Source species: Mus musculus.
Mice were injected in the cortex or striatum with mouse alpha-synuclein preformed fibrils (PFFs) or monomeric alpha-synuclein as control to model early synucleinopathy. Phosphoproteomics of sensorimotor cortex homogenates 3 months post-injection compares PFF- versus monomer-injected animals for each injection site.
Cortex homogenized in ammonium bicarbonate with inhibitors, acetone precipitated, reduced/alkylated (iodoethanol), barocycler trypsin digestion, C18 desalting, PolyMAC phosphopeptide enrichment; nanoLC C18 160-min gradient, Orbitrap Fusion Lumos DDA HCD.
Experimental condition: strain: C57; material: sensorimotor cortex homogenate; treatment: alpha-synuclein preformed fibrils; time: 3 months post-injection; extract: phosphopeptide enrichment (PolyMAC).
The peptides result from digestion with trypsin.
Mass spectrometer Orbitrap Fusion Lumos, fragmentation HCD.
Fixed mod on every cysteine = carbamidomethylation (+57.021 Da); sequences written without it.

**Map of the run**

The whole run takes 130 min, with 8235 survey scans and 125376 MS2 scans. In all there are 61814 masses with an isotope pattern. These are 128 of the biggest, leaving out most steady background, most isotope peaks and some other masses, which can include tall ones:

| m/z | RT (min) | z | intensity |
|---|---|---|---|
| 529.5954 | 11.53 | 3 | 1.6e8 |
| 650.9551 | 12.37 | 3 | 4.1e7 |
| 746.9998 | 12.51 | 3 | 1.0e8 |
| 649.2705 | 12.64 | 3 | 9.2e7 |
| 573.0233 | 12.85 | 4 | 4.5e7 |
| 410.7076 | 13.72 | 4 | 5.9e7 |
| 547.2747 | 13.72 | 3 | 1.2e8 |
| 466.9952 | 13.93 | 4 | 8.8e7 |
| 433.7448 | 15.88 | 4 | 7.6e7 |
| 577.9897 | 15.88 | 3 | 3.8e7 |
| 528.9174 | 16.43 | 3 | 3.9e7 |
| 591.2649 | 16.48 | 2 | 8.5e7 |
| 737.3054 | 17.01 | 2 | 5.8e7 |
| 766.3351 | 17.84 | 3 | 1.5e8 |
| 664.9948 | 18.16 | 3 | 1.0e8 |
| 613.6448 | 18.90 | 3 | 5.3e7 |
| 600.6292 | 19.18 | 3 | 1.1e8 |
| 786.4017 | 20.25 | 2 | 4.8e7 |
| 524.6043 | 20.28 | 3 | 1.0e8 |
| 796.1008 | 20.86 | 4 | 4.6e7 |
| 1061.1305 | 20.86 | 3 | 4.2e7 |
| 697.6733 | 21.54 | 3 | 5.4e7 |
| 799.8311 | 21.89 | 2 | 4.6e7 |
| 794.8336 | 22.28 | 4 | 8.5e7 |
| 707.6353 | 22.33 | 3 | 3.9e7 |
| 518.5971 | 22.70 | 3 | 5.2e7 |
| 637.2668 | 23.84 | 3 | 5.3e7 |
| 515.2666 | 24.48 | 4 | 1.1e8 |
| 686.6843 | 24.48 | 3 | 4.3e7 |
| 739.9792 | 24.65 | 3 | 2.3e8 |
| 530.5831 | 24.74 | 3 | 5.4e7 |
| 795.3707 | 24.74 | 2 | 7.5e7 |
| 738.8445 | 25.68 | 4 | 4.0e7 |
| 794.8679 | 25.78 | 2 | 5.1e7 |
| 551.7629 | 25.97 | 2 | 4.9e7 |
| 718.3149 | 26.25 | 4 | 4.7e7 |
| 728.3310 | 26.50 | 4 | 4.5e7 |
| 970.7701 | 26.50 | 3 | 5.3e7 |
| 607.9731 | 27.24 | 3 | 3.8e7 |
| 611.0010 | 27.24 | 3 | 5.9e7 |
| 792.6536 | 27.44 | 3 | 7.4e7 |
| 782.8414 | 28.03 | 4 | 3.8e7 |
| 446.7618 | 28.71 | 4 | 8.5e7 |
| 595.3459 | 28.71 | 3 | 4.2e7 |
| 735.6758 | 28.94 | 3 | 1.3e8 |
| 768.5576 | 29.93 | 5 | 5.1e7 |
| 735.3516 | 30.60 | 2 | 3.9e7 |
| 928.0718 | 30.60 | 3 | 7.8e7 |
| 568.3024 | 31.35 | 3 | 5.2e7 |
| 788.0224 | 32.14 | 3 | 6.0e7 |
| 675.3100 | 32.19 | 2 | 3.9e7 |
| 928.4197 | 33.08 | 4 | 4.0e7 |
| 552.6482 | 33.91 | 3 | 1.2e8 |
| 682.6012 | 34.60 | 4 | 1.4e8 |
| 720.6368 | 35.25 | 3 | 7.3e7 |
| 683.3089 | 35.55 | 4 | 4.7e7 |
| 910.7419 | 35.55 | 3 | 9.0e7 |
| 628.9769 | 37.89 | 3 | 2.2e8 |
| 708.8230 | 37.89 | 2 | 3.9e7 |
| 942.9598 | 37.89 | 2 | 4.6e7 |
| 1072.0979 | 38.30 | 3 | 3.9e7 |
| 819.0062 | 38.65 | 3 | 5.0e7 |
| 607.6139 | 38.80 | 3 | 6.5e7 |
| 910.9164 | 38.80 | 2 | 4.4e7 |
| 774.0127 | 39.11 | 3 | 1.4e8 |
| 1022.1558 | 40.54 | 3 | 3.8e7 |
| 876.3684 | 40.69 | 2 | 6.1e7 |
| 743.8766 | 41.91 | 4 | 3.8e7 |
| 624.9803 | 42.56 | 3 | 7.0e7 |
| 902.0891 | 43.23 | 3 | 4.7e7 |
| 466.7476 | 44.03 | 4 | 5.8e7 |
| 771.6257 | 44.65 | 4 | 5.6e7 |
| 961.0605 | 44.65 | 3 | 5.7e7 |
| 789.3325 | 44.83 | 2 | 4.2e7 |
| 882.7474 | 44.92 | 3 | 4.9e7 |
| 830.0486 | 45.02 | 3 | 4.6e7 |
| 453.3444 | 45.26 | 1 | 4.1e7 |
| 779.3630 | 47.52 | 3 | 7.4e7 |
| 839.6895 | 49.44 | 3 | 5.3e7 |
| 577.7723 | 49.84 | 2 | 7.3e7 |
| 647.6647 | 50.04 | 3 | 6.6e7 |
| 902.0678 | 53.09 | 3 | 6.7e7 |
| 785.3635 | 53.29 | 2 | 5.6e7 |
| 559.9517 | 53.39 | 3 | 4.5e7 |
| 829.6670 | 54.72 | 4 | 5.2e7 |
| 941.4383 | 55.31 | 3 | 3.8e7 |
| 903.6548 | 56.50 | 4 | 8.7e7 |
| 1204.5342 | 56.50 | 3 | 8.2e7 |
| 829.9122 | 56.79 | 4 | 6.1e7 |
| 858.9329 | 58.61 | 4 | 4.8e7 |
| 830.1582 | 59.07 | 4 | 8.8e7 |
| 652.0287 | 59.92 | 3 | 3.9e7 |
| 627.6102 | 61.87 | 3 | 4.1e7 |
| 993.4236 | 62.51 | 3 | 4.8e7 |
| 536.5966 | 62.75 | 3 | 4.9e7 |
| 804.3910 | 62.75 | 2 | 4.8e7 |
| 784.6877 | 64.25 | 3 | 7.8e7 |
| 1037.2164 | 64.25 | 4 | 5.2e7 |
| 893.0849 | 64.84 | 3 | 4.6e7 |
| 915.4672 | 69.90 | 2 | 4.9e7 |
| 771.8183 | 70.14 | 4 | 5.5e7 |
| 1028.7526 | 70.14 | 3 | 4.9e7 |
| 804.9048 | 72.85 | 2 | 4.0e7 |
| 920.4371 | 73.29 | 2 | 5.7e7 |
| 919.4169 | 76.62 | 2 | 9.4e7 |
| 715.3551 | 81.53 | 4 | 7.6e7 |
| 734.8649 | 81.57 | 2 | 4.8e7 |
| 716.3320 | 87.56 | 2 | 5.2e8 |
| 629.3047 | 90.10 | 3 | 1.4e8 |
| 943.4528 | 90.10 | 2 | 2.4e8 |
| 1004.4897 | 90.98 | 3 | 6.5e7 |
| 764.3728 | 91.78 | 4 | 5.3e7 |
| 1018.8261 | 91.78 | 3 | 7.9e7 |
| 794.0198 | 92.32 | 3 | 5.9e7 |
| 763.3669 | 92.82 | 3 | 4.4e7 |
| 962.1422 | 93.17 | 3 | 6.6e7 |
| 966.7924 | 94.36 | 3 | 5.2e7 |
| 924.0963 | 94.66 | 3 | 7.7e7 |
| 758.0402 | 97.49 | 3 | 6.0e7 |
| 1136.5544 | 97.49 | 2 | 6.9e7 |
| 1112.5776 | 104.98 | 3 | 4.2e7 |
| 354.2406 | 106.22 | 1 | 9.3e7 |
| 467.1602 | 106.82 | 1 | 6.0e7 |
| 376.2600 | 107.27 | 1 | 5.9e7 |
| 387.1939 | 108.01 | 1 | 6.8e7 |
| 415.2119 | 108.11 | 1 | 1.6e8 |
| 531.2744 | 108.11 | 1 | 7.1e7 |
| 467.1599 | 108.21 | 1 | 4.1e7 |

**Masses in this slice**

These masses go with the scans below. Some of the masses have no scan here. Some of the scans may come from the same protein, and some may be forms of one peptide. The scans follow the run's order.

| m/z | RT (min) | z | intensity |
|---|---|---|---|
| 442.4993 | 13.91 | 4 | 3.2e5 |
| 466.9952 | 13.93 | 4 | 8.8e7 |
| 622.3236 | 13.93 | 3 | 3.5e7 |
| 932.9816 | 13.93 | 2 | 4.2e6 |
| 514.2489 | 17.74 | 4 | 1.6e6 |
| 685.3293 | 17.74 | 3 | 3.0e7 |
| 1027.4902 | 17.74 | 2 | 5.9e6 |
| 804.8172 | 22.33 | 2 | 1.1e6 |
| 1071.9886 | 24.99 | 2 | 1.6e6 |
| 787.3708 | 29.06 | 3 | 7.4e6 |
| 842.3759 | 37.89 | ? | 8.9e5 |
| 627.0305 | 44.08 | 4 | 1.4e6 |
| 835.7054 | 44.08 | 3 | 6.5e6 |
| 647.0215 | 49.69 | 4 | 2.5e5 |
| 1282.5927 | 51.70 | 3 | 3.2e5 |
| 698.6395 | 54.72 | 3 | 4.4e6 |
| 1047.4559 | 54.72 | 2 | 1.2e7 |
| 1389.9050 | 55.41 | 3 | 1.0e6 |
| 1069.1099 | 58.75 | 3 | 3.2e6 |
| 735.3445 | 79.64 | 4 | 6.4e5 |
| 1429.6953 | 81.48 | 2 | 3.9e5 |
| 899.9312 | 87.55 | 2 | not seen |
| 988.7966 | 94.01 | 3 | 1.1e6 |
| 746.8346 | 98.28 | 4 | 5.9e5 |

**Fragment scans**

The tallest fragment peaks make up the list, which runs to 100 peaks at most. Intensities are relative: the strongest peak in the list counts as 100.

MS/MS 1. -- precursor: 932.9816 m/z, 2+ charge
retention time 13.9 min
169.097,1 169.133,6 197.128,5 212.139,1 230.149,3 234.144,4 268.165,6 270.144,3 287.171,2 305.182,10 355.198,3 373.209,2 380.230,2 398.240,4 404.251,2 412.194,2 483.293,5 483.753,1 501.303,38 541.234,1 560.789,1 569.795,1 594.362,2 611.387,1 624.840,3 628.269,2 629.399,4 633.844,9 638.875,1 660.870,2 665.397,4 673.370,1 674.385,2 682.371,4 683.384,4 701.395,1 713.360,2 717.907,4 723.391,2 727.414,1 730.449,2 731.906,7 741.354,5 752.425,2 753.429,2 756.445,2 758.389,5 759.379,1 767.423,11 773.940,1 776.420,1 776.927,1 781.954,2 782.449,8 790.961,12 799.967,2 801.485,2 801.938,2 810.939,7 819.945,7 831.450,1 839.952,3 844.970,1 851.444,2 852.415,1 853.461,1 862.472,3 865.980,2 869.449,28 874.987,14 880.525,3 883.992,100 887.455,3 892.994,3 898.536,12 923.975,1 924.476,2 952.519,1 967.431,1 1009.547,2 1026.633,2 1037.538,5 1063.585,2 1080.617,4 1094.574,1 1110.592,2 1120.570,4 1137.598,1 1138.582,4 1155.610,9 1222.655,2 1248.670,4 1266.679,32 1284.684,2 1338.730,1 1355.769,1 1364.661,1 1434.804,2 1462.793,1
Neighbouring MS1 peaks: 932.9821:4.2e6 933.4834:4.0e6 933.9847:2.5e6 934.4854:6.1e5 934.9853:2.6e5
ID: ADS(+79.97)RESLKPATKPVASK (prob. 0.95)
Protein: Microtubule-associated protein 1B (Map1b, P14873)
Matched peaks: PA internal at 169.10, PV-CO internal at 169.13, PV internal at 197.13, TK-H2O internal at 212.14, TK internal at 230.15, y2+ at 234.14, PVA internal at 268.17, PAT internal at 270.14, y3-H2O+ at 287.17, y3+ at 305.18, PVAS internal at 355.20, KPAT internal at 398.24, y4+ at 404.25, b4-H3PO4+ at 412.19, y5-H2O+ at 483.29, b9-H3PO4++ at 483.75, y5+ at 501.30, b5-H3PO4+ at 541.23, b11-H3PO4++ at 569.80, PATKPV internal at 594.36, y6-H2O+ at 611.39, b6-H3PO4+ at 628.27, y6+ at 629.40, b12-H3PO4++ at 633.84, b13-H3PO4++ at 682.37, y7+ at 730.45, b14-H3PO4++ at 731.91, b7-H3PO4+ at 741.35, y14++ at 756.45, b15-H3PO4++ at 767.42, y15-H3PO4++ at 790.96, y8+ at 801.49, b16-H3PO4++ at 810.94, y15++ at 839.95, b8-H3PO4+ at 869.45, y9-H2O+ at 880.53, parent-H3PO4++ at 883.99, y9+ at 898.54, parent-H2O++ at 923.98, parent-NH3++ at 924.48, b8+ at 967.43, y10+ at 1026.63, b10-H3PO4+ at 1037.54, b11-H3PO4+ at 1138.58, b12-H3PO4+ at 1266.68, b12+ at 1364.66, b14-H3PO4+ at 1462.79

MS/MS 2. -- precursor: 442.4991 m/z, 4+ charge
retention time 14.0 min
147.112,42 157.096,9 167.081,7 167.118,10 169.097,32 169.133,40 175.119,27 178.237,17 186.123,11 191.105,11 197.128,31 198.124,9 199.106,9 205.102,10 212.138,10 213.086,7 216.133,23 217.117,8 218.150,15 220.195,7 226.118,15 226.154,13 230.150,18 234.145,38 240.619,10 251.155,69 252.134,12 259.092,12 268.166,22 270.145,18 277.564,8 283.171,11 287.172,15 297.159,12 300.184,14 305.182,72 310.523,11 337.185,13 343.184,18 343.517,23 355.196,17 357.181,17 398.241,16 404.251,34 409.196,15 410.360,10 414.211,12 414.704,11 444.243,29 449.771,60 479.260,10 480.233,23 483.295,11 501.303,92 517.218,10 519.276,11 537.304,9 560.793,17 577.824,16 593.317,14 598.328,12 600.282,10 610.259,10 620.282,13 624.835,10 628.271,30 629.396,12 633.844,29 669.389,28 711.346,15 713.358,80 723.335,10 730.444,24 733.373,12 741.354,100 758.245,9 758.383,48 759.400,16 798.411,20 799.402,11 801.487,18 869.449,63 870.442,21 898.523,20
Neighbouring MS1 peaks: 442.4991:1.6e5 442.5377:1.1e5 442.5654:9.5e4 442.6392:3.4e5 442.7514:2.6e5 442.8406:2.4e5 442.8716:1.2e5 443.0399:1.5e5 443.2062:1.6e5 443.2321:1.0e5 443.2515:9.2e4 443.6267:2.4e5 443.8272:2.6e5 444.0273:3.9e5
ID: ADSRES(-18.01)LKPATKPVASK (prob. 0.35); ADS(-18.01)RESLKPATKPVASK (prob. 0.20); ADSRE(-18.01)SLKPATKPVASK (prob. 0.15); AD(-18.01)SRESLKPATKPVASK (prob. 0.15)
Positional isomers that this scan does not fully resolve.
Protein: Microtubule-associated protein 1B (Map1b, P14873)
Matched peaks for the leading candidate: y1+ at 147.11, PA internal at 169.10, PV-CO internal at 169.13, PV internal at 197.13, TK-H2O internal at 212.14, y2-H2O+ at 216.13, y2-NH3+ at 217.12, KP internal at 226.15, TK internal at 230.15, y2+ at 234.15, y5++ at 251.16, PAT-H2O internal at 252.13, PVA internal at 268.17, PAT internal at 270.15, y3-H2O+ at 287.17, y9+++ at 300.18, y3+ at 305.18, PVAS internal at 355.20, KPAT internal at 398.24, y4+ at 404.25, y9++ at 449.77, y5-H2O+ at 483.30, y5+ at 501.30, b10++ at 519.28, b11-H2O++ at 560.79, b6-H2O+ at 610.26, b12-H2O++ at 624.84, b6+ at 628.27, y6+ at 629.40, b12++ at 633.84, y13++ at 669.39, a7+ at 713.36, b7-H2O+ at 723.34, y7+ at 730.44, b7+ at 741.35, y8+ at 801.49, b8+ at 869.45

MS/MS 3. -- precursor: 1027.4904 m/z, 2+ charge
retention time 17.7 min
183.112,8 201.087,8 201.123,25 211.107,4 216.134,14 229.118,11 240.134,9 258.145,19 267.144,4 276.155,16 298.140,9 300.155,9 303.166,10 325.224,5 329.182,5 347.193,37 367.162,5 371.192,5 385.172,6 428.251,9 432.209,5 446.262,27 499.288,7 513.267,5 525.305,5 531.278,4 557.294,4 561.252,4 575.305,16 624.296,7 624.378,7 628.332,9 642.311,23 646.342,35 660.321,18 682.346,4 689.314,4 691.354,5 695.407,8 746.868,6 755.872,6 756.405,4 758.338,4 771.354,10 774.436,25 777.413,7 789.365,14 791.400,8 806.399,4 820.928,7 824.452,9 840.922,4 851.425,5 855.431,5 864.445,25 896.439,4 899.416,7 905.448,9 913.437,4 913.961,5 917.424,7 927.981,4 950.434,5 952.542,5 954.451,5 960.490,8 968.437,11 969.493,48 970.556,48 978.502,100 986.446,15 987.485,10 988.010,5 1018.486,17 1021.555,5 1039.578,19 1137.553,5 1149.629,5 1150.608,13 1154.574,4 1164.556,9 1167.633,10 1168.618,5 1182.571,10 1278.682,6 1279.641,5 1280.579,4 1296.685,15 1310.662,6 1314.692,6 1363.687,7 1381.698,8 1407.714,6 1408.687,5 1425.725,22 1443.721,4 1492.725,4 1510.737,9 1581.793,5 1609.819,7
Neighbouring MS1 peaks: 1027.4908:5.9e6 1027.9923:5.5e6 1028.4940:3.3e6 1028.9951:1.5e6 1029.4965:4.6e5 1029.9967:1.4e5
ID: EVSSKEEQS(+79.97)PVKAEVAEK (prob. 0.99)
Protein: Microtubule-associated protein 1B (Map1b, P14873)
Matched peaks: AE internal at 201.09, a2+ at 201.12, b2-H2O+ at 211.11, SK internal at 216.13, b2+ at 229.12, y2-H2O+ at 258.15, y2+ at 276.16, b3-H2O+ at 298.14, AEV internal at 300.16, SSK internal at 303.17, PVK internal at 325.22, y3-H2O+ at 329.18, y3+ at 347.19, AEVA internal at 371.19, b4-H2O+ at 385.17, y4-H2O+ at 428.25, SSKE internal at 432.21, y4+ at 446.26, b5-H2O+ at 513.27, PVKAE internal at 525.31, b5+ at 531.28, y5-H2O+ at 557.29, y5+ at 575.31, y6-H2O+ at 628.33, b6-H2O+ at 642.31, y6+ at 646.34, b6+ at 660.32, y12-NH3++ at 689.31, b13-H3PO4++ at 691.35, b14-H3PO4++ at 755.87, b7-H2O+ at 771.35, y7+ at 774.44, y14-H3PO4++ at 777.41, b7+ at 789.37, y15-H3PO4++ at 820.93, b16-H3PO4++ at 840.92, y16-H3PO4++ at 864.45, b8-H2O+ at 899.42, b17-H3PO4++ at 905.45, y16++ at 913.44, b8+ at 917.42, y9-H2O+ at 952.54, y9+ at 970.56, parent-H3PO4++ at 978.50, b9-H3PO4+ at 986.45, parent-H2O++ at 1018.49, y10-H3PO4+ at 1039.58, y10+ at 1137.55, y11-H3PO4+ at 1167.63, b11-H3PO4+ at 1182.57, y12-H3PO4+ at 1296.69, b12-H3PO4+ at 1310.66, b13-H3PO4+ at 1381.70, y13-H3PO4+ at 1425.73, b14-H3PO4+ at 1510.74, b15-H3PO4+ at 1609.82

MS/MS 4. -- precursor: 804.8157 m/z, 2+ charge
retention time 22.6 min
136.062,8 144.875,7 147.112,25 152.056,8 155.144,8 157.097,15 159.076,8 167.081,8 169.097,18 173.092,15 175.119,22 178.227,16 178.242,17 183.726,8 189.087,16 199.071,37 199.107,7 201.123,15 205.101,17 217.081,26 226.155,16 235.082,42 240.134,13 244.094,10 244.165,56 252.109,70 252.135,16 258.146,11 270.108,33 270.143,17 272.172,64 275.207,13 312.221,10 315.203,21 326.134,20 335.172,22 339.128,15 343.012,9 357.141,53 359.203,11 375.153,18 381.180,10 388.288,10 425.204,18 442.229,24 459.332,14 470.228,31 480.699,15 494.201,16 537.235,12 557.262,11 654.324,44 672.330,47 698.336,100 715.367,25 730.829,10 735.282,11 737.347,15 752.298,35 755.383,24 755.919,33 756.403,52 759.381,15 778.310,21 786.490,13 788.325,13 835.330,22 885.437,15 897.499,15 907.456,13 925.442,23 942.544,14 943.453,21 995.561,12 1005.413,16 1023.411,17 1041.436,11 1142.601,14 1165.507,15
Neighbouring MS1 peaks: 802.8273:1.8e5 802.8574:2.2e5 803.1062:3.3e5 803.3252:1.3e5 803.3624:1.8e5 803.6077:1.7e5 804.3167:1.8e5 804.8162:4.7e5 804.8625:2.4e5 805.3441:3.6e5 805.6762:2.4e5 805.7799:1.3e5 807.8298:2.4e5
ID: DTAS(+79.97)LSTTPS(+79.97)ESPR (prob. 0.15); DTAS(+79.97)LSTT(+79.97)PSESPR (prob. 0.15); DTASLSTT(+79.97)PS(+79.97)ESPR (prob. 0.10); DTASLS(+79.97)TTPS(+79.97)ESPR (prob. 0.10)
Positional isomers that this scan does not fully resolve.
Protein: Gephyrin (Gphn, Q8BUV3), if the peptide is right
Matched peaks for the leading candidate: y1+ at 175.12, a2+ at 189.09, b2-H2O+ at 199.07, b2+ at 217.08, b3-H2O+ at 270.11, y2+ at 272.17, b4-H3PO4+ at 357.14, y3+ at 359.20, b5-H3PO4+ at 470.23, b6-H3PO4+ at 557.26, y6-H3PO4+ at 654.32, y6+ at 752.30, y7-H2O+ at 835.33, y9-H3PO4+ at 943.45, b10-H3PO4+ at 1023.41

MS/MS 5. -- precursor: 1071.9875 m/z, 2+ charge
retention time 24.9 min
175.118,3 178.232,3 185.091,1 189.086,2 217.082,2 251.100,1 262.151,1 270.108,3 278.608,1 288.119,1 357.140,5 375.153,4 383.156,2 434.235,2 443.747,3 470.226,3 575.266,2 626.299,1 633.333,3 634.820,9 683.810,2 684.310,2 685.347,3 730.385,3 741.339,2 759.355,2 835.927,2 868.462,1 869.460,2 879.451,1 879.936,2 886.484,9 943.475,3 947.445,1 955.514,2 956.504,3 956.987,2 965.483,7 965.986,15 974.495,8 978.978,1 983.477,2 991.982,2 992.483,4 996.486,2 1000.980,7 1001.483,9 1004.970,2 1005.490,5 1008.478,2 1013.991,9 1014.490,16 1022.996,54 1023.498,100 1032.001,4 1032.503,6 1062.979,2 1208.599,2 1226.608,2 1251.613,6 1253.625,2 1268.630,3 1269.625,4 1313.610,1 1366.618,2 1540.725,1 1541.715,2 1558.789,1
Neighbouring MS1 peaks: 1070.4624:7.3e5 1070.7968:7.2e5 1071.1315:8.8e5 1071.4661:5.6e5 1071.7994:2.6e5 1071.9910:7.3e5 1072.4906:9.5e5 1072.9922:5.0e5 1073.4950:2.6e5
ID: DTASLSTTPSES(+79.97)PRAQATSR (prob. 0.80); DTASLSTTPS(+79.97)ESPRAQATSR (prob. 0.20)
Positional isomers that this scan does not fully resolve.
Protein: Gephyrin (Gphn, Q8BUV3)
Matched peaks for the leading candidate: y1+ at 175.12, a2+ at 189.09, b2+ at 217.08, y2+ at 262.15, b3-H2O+ at 270.11, b3+ at 288.12, b4-H2O+ at 357.14, b4+ at 375.15, y4+ at 434.24, b5-H2O+ at 470.23, b6+ at 575.27, y6+ at 633.33, y12-H3PO4++ at 634.82, y12++ at 683.81, y12++ 13C at 684.31, y13-H3PO4++ at 685.35, b8-H2O+ at 759.36, y16-H3PO4++ at 835.93, y8-NH3+ at 869.46, y17-H3PO4++ at 879.45, y8+ at 886.48, y9-H3PO4+ at 955.51, y19-H3PO4++ at 965.48, y19-H3PO4++ 13C at 965.99, parent-H3PO4++ at 1023.00, parent-H3PO4++ 13C at 1023.50, parent-H2O++ at 1062.98, y12-H3PO4+ at 1268.63, y12-H3PO4+ 13C at 1269.63, y12+ at 1366.62

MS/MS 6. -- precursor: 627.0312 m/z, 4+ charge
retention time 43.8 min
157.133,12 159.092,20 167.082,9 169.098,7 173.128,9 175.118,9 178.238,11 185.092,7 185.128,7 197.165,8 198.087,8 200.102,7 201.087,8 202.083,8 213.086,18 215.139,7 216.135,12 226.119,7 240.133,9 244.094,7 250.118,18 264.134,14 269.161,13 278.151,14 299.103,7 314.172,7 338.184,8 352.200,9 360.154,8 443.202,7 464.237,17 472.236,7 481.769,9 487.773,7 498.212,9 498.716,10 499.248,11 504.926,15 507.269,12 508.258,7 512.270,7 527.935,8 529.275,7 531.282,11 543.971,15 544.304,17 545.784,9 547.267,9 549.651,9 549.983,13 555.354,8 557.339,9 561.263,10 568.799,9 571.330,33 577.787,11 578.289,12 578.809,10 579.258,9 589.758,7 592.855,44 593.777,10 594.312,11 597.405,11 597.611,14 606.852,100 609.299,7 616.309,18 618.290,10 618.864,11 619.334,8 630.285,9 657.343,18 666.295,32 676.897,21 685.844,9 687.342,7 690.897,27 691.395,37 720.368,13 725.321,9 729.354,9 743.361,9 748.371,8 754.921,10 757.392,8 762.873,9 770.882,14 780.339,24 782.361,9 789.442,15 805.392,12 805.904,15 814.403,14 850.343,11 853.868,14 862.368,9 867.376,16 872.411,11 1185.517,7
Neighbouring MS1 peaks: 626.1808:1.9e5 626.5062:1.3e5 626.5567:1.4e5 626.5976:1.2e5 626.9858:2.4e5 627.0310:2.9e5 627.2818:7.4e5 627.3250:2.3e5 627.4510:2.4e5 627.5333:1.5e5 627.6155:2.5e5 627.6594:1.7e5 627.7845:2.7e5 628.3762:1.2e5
ID: KIAELEEERSQGS(+79.97)TSNSDWMK (prob. 0.90); KIAELEEERSQGST(+79.97)SNSDWMK (prob. 0.05)
Positional isomers that this scan does not fully resolve.
Protein: Microtubule-associated protein 1B (Map1b, P14873)
Matched peaks for the leading candidate: immonium W at 159.09, y2+ at 278.15, y3+ at 464.24, b5+ at 555.35, y4+ at 579.26, b11++ at 657.34, y5+ at 666.30, b12++ at 685.84, b13-H3PO4++ at 720.37, b14-H3PO4++ at 770.88, y6+ at 780.34, b15-H3PO4++ at 814.40, y7-NH3+ at 850.34, y15-H3PO4++ at 862.37, y7+ at 867.38

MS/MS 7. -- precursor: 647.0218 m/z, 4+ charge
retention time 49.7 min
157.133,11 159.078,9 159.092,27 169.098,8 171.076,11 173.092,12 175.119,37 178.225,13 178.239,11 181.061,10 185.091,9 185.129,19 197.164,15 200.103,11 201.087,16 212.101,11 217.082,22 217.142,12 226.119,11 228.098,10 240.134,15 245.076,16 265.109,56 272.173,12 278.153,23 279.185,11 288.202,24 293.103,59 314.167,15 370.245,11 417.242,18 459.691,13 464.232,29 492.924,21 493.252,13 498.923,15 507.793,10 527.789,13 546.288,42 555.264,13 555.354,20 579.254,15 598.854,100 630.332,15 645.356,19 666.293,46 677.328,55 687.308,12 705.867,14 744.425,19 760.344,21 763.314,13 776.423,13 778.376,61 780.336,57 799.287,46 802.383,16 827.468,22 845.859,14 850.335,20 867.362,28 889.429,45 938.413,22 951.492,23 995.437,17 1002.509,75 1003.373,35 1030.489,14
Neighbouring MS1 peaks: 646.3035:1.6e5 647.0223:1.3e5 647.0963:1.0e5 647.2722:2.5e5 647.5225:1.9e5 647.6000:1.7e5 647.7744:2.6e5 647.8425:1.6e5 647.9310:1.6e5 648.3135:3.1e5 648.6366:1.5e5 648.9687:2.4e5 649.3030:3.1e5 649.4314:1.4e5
Relative to scan 6, the neutral mass is about 79.96 Da heavier. The peaks in common include scan 6's b5+, y2+, y3+, y4+, y5+, y6+ and y7+.
ID: KIAELEEERS(+79.97)QGS(+79.97)TSNSDWMK (prob. 0.80)
Protein: Microtubule-associated protein 1B (Map1b, P14873), if the peptide is right
Matched peaks: immonium W at 159.09, y2+ at 278.15, y3+ at 464.23, b5+ at 555.35, y4+ at 579.25, y5+ at 666.29, b13-H3PO4++ at 760.34, y6-NH3+ at 763.31, y6+ at 780.34, y7-NH3+ at 850.34, y7+ at 867.36

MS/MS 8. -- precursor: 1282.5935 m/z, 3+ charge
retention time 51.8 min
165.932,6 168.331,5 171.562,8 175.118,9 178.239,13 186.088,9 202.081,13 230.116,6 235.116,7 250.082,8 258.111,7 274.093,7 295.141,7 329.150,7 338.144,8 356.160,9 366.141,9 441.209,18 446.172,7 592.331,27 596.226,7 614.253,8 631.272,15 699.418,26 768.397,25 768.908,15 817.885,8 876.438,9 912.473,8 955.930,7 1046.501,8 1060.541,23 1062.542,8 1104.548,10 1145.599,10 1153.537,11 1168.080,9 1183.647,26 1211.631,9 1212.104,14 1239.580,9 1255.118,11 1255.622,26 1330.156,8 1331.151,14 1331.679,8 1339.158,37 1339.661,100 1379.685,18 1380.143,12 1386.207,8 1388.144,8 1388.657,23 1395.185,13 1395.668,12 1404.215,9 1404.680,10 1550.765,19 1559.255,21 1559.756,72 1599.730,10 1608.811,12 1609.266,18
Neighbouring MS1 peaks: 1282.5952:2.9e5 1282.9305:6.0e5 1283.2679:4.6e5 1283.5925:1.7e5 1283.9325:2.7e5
ID: ANSTQEPSQQPASSGASPLSASEGPES(+79.97)PGSSRPSVAGLR (prob. 0.85)
Protein: PDZ and LIM domain protein 5 (Pdlim5, Q8CI51)
Matched peaks: y1+ at 175.12, b2+ at 186.09, PGSS internal at 329.15, b4-H2O+ at 356.16, PSQQ internal at 441.21, y12++ at 592.33, b6-NH3+ at 614.25, b6+ at 631.27, y7+ at 699.42, y16-H3PO4++ at 768.40, y18-H3PO4++ at 876.44, y22-H3PO4++ at 1060.54, y25-H3PO4++ at 1168.08, y12+ at 1183.65, b12+ at 1239.58, y27-H3PO4++ at 1255.12, y27-H3PO4++ 13C at 1255.62, y29-H3PO4++ at 1339.16, y29-H3PO4++ 13C at 1339.66, y29++ at 1388.14, y29++ 13C at 1388.66, y33-H3PO4++ at 1559.26, y32++ at 1559.76, y33-NH3++ at 1599.73

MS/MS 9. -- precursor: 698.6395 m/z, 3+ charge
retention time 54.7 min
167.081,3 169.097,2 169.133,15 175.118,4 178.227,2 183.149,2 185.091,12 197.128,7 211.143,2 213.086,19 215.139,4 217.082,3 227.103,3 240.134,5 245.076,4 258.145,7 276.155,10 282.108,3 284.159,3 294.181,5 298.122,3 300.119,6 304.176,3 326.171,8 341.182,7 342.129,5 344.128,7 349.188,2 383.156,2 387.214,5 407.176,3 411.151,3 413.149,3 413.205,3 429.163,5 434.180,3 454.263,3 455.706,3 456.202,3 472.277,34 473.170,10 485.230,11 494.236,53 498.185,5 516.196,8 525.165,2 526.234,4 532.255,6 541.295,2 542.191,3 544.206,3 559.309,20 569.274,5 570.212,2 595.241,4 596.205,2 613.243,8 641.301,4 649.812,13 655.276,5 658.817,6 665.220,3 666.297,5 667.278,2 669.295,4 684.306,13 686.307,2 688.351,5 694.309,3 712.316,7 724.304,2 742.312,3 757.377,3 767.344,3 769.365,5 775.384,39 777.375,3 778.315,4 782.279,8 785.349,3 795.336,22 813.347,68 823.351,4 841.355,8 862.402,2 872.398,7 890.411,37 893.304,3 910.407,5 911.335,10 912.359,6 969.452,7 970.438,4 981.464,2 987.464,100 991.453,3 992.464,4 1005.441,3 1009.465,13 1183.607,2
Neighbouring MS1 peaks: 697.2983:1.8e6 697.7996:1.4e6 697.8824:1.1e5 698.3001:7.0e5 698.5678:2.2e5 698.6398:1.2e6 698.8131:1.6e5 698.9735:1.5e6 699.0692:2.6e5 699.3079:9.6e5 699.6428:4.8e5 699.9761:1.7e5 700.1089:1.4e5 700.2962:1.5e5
ID: ASLS(+79.97)PMDEPVPDSESPVEK (prob. 0.90); AS(+79.97)LSPMDEPVPDSESPVEK (prob. 0.10)
Positional isomers that this scan does not fully resolve.
Protein: Microtubule-associated protein 1B (Map1b, P14873)
Matched peaks for the leading candidate: SP-H2O internal at 167.08, PV-CO internal at 169.13, SP internal at 185.09, PV internal at 197.13, PD internal at 213.09, SE internal at 217.08, EP internal at 227.10, DE internal at 245.08, y2-H2O+ at 258.15, y2+ at 276.16, PDS-H2O internal at 282.11, SPV internal at 284.16, PVP internal at 294.18, PDS internal at 300.12, EPV internal at 326.17, b4-H3PO4+ at 341.18, DEP internal at 342.13, PMD internal at 344.13, ESPV internal at 413.21, PDSE internal at 429.16, y4-H2O+ at 454.26, y4+ at 472.28, PMDE internal at 473.17, y9-H2O++ at 485.23, y9++ at 494.24, PDSES internal at 516.20, y5-H2O+ at 541.30, y5+ at 559.31, b6-H3PO4+ at 569.27, PDSESP internal at 613.24, PMDEPV internal at 669.30, b7-H3PO4+ at 684.31, y6+ at 688.35, y7-H2O+ at 757.38, y7+ at 775.38, b7+ at 782.28, b8-H3PO4+ at 813.35, y8-H2O+ at 872.40, y8+ at 890.41, b8-H2O+ at 893.30, b9-H3PO4+ at 910.41, y9-H2O+ at 969.45, y9-NH3+ at 970.44, y9+ at 987.46, b10-H3PO4+ at 1009.47

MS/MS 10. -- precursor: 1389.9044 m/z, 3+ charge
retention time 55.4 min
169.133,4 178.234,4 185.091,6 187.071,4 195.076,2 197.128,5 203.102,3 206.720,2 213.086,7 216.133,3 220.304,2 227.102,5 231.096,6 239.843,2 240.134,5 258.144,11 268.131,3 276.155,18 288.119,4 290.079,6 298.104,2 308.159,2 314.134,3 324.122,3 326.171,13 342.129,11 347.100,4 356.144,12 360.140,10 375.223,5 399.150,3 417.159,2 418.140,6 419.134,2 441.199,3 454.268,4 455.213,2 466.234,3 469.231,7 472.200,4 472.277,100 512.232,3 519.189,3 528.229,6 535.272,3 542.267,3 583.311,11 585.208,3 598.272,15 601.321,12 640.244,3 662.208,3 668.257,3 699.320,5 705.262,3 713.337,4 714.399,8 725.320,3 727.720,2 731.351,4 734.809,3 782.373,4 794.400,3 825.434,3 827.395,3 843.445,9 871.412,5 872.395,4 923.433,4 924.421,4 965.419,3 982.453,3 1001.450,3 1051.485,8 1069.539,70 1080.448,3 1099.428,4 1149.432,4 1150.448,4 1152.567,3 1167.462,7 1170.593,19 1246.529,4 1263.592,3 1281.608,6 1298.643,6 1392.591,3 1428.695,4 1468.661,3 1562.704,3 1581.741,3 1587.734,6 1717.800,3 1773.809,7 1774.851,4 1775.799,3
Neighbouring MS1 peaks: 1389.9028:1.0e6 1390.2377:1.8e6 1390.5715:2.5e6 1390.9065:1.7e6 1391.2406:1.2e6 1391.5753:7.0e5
ID: ETEVSKGS(+79.97)AES(+79.97)PDEGITTTEGEGECEQTPEELEPVEK (prob. 0.40); ETEVS(+79.97)KGSAES(+79.97)PDEGITTTEGEGECEQTPEELEPVEK (prob. 0.15); ETEVSKGSAES(+79.97)PDEGITTT(+79.97)EGEGECEQTPEELEPVEK (prob. 0.10); ETEVSKGSAES(+79.97)PDEGIT(+79.97)TTEGEGECEQTPEELEPVEK (prob. 0.10)
Positional isomers that this scan does not fully resolve.
Protein: Microtubule-associated protein 1B (Map1b, P14873), if the peptide is right
Matched peaks for the leading candidate: PV-CO internal at 169.13, EG internal at 187.07, PV internal at 197.13, a2+ at 203.10, b2-H2O+ at 213.09, SK internal at 216.13, PE internal at 227.10, b2+ at 231.10, y2-H2O+ at 258.14, y2+ at 276.16, TEG internal at 288.12, EC internal at 290.08, EPV-H2O internal at 308.16, EPV internal at 326.17, b3-H2O+ at 342.13, GEC internal at 347.10, PEE internal at 356.14, b3+ at 360.14, y3+ at 375.22, PDEG internal at 399.15, TEGE internal at 417.16, CEQ internal at 418.14, b4-H2O+ at 441.20, y4-H2O+ at 454.27, EPVE internal at 455.21, PEEL internal at 469.23, y4+ at 472.28, PDEGI internal at 512.23, CEQT internal at 519.19, b5-H2O+ at 528.23, y9++ at 535.27, y5-H2O+ at 583.31, PEELE internal at 598.27, y5+ at 601.32, b7-H2O+ at 713.34, y6+ at 714.40, b7+ at 731.35, y7-H2O+ at 825.43, y7+ at 843.45, b9-H3PO4+ at 871.41, y9+ at 1069.54, y10-H2O+ at 1152.57, b11-H3PO4+ at 1167.46, y10+ at 1170.59, y11-NH3+ at 1281.61, y11+ at 1298.64, y13+ at 1587.73

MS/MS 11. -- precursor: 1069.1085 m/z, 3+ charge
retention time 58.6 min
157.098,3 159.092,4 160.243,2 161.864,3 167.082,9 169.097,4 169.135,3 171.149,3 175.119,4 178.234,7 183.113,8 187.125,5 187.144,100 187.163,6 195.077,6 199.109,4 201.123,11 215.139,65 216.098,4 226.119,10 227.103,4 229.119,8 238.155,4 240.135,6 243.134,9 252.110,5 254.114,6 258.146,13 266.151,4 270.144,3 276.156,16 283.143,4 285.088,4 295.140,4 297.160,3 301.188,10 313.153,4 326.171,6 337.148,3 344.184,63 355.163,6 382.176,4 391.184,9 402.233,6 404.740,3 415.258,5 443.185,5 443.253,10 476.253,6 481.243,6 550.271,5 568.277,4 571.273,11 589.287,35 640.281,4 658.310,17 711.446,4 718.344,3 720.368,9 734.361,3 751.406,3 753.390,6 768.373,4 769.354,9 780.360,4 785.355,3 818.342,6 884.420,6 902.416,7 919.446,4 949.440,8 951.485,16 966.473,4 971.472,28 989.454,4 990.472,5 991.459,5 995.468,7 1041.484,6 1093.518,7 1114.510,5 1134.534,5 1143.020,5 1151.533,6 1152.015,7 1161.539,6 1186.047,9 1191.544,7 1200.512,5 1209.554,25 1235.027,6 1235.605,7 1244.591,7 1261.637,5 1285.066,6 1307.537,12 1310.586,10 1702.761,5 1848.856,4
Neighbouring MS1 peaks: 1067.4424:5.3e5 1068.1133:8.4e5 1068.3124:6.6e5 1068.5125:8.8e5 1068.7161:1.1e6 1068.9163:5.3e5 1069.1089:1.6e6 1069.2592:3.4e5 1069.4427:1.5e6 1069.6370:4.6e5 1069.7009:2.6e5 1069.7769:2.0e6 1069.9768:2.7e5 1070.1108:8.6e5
ID: TLEVVS(+79.97)PS(+79.97)QSVTGSAGHTPYYQS(+79.97)PTDEK (prob. 0.90)
Protein: Microtubule-associated protein 1B (Map1b, P14873)
Matched peaks: VT-H2O internal at 183.11, a2+ at 187.14, TP internal at 199.11, VT internal at 201.12, b2+ at 215.14, QS internal at 216.10, EV internal at 229.12, LE internal at 243.13, y2-H2O+ at 258.15, y2+ at 276.16, b3-H2O+ at 326.17, b3+ at 344.18, y3+ at 391.18, a4+ at 415.26, b4+ at 443.25, y5-H2O+ at 571.27, y5+ at 589.29, y6-H3PO4+ at 658.31, y8-H3PO4+ at 949.44, y10-H3PO4+ at 1209.55, y10+ at 1307.54, y11-H3PO4+ at 1310.59

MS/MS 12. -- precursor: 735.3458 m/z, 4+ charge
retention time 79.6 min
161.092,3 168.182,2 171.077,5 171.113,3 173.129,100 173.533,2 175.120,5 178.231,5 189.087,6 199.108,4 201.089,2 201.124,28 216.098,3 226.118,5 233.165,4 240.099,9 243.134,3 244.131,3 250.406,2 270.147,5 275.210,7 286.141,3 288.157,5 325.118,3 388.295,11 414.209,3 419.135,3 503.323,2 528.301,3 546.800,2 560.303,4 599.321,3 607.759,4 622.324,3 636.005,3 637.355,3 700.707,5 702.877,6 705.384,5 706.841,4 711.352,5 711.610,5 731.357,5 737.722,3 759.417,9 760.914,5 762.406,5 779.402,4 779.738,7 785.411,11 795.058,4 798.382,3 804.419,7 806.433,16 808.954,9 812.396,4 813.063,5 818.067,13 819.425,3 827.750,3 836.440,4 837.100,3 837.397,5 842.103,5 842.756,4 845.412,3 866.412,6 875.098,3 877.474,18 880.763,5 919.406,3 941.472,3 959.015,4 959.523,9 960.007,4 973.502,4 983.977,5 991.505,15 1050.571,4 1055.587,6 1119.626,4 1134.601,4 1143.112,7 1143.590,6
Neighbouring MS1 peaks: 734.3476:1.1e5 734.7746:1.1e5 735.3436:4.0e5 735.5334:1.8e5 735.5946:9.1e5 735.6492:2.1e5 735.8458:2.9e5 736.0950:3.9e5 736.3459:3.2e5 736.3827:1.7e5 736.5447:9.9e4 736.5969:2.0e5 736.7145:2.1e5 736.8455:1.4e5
ID: SLSTS(+79.97)GES(+79.97)LYHVLGLDKNATSDDIKK (prob. 0.45); SLST(+79.97)SGES(+79.97)LYHVLGLDKNATSDDIKK (prob. 0.20); SLS(+79.97)TSGES(+79.97)LYHVLGLDKNATSDDIKK (prob. 0.10); SLST(+79.97)S(+79.97)GESLYHVLGLDKNATSDDIKK (prob. 0.10)
Positional isomers that this scan does not fully resolve.
Protein: DnaJ homolog subfamily C member 5 (Dnajc5, P60904)
Matched peaks for the leading candidate: ST-CO internal at 161.09, ST-H2O internal at 171.08, LG internal at 171.11, a2+ at 173.13, ST internal at 189.09, b2+ at 201.12, DK internal at 244.13, b3-H2O+ at 270.15, y2+ at 275.21, GLD internal at 286.14, b3+ at 288.16, y3+ at 388.30, y4+ at 503.32, y10++ at 560.30, y13++ at 702.88, y6+ at 705.38, y14++ at 759.42, y21+++ at 795.06, y7+ at 806.43, y15++ at 808.95, y8+ at 877.47, y17++ at 959.02, y9-H2O+ at 973.50, y9+ at 991.51, y21-H3PO4++ at 1143.11

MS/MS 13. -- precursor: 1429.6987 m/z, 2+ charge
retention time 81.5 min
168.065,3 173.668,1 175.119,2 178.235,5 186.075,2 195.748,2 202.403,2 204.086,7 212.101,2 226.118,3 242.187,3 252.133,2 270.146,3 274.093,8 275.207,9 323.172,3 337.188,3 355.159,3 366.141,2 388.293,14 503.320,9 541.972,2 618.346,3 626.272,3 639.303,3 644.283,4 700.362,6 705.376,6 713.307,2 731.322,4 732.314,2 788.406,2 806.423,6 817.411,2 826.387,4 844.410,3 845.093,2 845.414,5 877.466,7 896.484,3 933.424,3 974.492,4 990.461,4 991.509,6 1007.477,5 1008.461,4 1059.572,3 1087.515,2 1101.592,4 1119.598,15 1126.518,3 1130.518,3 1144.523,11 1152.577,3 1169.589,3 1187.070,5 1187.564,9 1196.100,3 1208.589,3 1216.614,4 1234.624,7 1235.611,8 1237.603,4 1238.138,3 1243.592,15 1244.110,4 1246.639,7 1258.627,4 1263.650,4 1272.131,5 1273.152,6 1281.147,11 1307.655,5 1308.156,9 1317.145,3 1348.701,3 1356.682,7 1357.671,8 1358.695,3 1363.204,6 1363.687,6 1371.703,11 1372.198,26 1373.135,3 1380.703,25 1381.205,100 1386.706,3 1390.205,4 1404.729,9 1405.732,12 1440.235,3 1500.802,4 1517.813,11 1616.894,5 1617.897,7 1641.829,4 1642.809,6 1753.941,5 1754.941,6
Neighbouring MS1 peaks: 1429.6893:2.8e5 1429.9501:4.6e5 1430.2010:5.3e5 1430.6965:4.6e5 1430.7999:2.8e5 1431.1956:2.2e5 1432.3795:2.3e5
ID: SLSTSGES(+79.97)LYHVLGLDKNATSDDIKK (prob. 0.30); S(+79.97)LSTSGESLYHVLGLDKNATSDDIKK (prob. 0.30); SLS(+79.97)TSGESLYHVLGLDKNATSDDIKK (prob. 0.15); SLSTS(+79.97)GESLYHVLGLDKNATSDDIKK (prob. 0.15)
Positional isomers that this scan does not fully resolve.
Protein: DnaJ homolog subfamily C member 5 (Dnajc5, P60904)
Matched peaks for the leading candidate: b3-H2O+ at 270.15, y2+ at 275.21, y3+ at 388.29, y4+ at 503.32, y5+ at 618.35, b7-H2O+ at 644.28, y6+ at 705.38, b8-H3PO4+ at 731.32, y7-H2O+ at 788.41, y7+ at 806.42, b9-H3PO4+ at 844.41, y8+ at 877.47, y9+ at 991.51, b10-H3PO4+ at 1007.48, y10-H2O+ at 1101.59, y10+ at 1119.60, b11-H3PO4+ at 1144.52, b23-H3PO4++ at 1187.07, b23-H3PO4++ 13C at 1187.56, y11-H2O+ at 1216.61, y11+ at 1234.62, b12-H3PO4+ at 1243.59, b25-H3PO4++ at 1307.66, b25-H3PO4++ 13C at 1308.16, b13-H3PO4+ at 1356.68, parent-H3PO4++ at 1380.70, y13-H2O+ at 1386.71, y13+ at 1404.73, y13+ 13C at 1405.73, y14-NH3+ at 1500.80, y14+ at 1517.81, y15+ at 1616.89, y15+ 13C at 1617.90, y16+ at 1753.94, y16+ 13C at 1754.94

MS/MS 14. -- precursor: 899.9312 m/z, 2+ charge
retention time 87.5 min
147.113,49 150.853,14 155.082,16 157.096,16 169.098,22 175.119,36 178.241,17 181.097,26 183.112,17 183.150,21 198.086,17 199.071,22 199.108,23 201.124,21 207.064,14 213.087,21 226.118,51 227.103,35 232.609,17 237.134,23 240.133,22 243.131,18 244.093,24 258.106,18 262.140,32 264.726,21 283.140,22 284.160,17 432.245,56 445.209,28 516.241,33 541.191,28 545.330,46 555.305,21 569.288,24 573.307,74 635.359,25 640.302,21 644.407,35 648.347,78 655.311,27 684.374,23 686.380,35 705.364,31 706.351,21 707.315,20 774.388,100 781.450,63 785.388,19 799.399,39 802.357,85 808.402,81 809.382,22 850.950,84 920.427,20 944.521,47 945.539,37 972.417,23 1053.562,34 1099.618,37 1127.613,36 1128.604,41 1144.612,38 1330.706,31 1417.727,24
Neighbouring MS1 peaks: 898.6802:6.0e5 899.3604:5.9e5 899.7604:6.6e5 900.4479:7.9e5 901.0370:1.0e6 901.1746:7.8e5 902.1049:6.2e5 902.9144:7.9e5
ID: LST(+79.97)SGESLYHVLGLDK (prob. 0.60); LS(+79.97)TSGESLYHVLGLDK (prob. 0.30); LSTS(+79.97)GESLYHVLGLDK (prob. 0.05)
Positional isomers that this scan does not fully resolve.
Protein: DnaJ homolog subfamily C member 5 (Dnajc5, P60904)
Matched peaks for the leading candidate: y1+ at 147.11, b2-H2O+ at 183.11, b2+ at 201.12, y2+ at 262.14, b3-H3PO4+ at 284.16, y4+ at 432.25, y5+ at 545.33, y7+ at 781.45, parent-H3PO4++ at 850.95, y8+ at 944.52, y10-NH3+ at 1127.61, y12+ at 1330.71, y13+ at 1417.73

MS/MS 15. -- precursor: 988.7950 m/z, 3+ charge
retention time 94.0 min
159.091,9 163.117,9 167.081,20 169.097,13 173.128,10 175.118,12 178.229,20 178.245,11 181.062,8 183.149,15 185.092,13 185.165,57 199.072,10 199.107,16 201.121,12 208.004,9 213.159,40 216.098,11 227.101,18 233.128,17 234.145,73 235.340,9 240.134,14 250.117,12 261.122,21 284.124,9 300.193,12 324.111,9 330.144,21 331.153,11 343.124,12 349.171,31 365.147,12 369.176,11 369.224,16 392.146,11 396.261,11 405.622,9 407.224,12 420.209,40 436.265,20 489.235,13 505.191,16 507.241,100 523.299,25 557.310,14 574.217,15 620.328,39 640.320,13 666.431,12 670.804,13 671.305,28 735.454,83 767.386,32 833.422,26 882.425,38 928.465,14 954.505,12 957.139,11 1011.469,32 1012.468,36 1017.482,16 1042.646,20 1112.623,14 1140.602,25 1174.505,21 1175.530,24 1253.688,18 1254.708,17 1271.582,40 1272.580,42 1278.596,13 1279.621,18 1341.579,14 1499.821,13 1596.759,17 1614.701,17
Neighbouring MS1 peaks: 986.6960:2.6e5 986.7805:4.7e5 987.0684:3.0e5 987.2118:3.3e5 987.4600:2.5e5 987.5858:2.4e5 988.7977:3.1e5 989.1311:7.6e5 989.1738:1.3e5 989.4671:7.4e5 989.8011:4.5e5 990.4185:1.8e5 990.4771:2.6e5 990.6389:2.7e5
ID: VLSPLRS(+79.97)PPLLGSES(+79.97)PYEDFLSADSK (prob. 0.90); VLSPLRS(+79.97)PPLLGS(+79.97)ESPYEDFLSADSK (prob. 0.05)
Positional isomers that this scan does not fully resolve.
Protein: Microtubule-associated protein 1B (Map1b, P14873)
Matched peaks for the leading candidate: SP-H2O internal at 167.08, SP internal at 185.09, a2+ at 185.17, b2+ at 213.16, PY-CO internal at 233.13, y2+ at 234.15, PY internal at 261.12, b3+ at 300.19, y3+ at 349.17, EDF internal at 392.15, y4+ at 420.21, y5-H2O+ at 489.24, PYED internal at 505.19, y5+ at 507.24, y6+ at 620.33, b6+ at 666.43, y12-H3PO4++ at 670.80, b7-H3PO4+ at 735.45, y7+ at 767.39, b7+ at 833.42, y8+ at 882.43, b17-H3PO4++ at 928.47, y9+ at 1011.47, y9+ 13C at 1012.47, y19-H3PO4++ at 1017.48, b10-H3PO4+ at 1042.65, a10+ at 1112.62, b10+ at 1140.60, y10+ at 1174.51, b11+ at 1253.69, y11+ at 1271.58, y11+ 13C at 1272.58

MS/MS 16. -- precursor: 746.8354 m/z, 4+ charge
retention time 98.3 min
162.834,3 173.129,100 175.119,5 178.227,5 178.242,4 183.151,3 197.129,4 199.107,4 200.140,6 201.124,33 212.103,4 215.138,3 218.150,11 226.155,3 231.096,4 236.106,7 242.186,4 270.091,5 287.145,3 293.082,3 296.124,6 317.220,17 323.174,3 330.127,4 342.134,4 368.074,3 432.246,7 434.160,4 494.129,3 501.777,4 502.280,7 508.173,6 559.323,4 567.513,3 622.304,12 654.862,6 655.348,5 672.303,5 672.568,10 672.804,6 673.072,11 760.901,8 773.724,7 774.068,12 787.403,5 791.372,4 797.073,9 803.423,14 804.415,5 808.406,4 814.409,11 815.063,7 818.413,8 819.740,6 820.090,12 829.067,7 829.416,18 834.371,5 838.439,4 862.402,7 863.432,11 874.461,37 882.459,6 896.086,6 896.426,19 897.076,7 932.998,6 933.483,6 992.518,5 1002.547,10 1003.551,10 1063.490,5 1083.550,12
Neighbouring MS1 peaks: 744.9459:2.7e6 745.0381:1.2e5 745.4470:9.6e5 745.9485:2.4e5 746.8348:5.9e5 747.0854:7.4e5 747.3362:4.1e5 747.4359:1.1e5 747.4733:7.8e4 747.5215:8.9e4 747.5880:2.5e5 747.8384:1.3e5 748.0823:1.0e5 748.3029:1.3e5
ID: SLMS(+79.97)S(+79.97)PEDLTKDFEELKAEEIDVAK (prob. 0.80); SLMSS(+79.97)PEDLT(+79.97)KDFEELKAEEIDVAK (prob. 0.10)
Positional isomers that this scan does not fully resolve.
Protein: Microtubule-associated protein 1B (Map1b, P14873)
Matched peaks for the leading candidate: a2+ at 173.13, LT-H2O internal at 197.13, y2-H2O+ at 200.14, b2+ at 201.12, LT internal at 215.14, y2+ at 218.15, LK internal at 242.19, y3+ at 317.22, y4+ at 432.25, y9++ at 501.78, y13++ at 760.90, y20+++ at 773.72, y7+ at 803.42, y14++ at 818.41, y8+ at 874.46, y15++ at 882.46, y16++ at 933.00, y9+ at 1002.55, y9+ 13C at 1003.55

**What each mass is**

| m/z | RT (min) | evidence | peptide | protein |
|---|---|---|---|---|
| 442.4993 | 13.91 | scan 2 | ADSRES(-18.01)LKPATKPVASK (site uncertain) | Map1b |
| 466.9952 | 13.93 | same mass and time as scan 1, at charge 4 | ADS(+79.97)RESLKPATKPVASK | Map1b |
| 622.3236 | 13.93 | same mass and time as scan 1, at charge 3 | ADS(+79.97)RESLKPATKPVASK | Map1b |
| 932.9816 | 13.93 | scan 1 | ADS(+79.97)RESLKPATKPVASK | Map1b |
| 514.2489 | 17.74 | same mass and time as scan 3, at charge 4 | EVSSKEEQS(+79.97)PVKAEVAEK | Map1b |
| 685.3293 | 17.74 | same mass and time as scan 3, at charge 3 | EVSSKEEQS(+79.97)PVKAEVAEK | Map1b |
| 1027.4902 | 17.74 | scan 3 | EVSSKEEQS(+79.97)PVKAEVAEK | Map1b |
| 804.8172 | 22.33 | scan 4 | DTAS(+79.97)LSTTPS(+79.97)ESPR (only a guess) | Gphn, if the peptide is right |
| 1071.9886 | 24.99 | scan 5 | DTASLSTTPSES(+79.97)PRAQATSR (site uncertain) | Gphn |
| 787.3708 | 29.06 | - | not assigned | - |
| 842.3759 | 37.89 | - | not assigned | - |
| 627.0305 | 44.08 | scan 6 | KIAELEEERSQGS(+79.97)TSNSDWMK (site uncertain) | Map1b |
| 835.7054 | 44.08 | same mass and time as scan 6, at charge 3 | KIAELEEERSQGS(+79.97)TSNSDWMK (site uncertain) | Map1b |
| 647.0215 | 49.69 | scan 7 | KIAELEEERS(+79.97)QGS(+79.97)TSNSDWMK (uncertain) | Map1b, if the peptide is right |
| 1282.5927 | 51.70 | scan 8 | ANSTQEPSQQPASSGASPLSASEGPES(+79.97)PGSSRPSVAGLR | Pdlim5 |
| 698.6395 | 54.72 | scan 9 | ASLS(+79.97)PMDEPVPDSESPVEK (site uncertain) | Map1b |
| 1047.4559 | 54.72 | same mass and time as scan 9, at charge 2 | ASLS(+79.97)PMDEPVPDSESPVEK (site uncertain) | Map1b |
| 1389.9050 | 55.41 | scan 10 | ETEVSKGS(+79.97)AES(+79.97)PDEGITTTEGEGECEQTPEELEPVEK (only a guess) | Map1b, if the peptide is right |
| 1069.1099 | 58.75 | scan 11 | TLEVVS(+79.97)PS(+79.97)QSVTGSAGHTPYYQS(+79.97)PTDEK | Map1b |
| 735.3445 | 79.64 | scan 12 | SLSTS(+79.97)GES(+79.97)LYHVLGLDKNATSDDIKK (site uncertain) | Dnajc5 |
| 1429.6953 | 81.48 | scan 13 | SLSTSGES(+79.97)LYHVLGLDKNATSDDIKK (site uncertain) | Dnajc5 |
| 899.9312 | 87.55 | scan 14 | LST(+79.97)SGESLYHVLGLDK (site uncertain) | Dnajc5 |
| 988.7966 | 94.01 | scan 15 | VLSPLRS(+79.97)PPLLGSES(+79.97)PYEDFLSADSK (site uncertain) | Map1b |
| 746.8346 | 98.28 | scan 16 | SLMS(+79.97)S(+79.97)PEDLTKDFEELKAEEIDVAK (site uncertain) | Map1b |

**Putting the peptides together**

- Scans 1, 2, 3, 6, 9, 11, 15 and 16: 7 peptides of Microtubule-associated protein 1B (Map1b, P14873). These scans cover residues 327-347, 539-555, 606-623, 825-849, 1312-1339 and 1370-1414 of its 2464 residues. Scans 7 and 10 may belong here too.
- Scans 12, 13 and 14: 2 peptides of DnaJ homolog subfamily C member 5 (Dnajc5, P60904). These scans cover residues 8-33 of its 198 residues.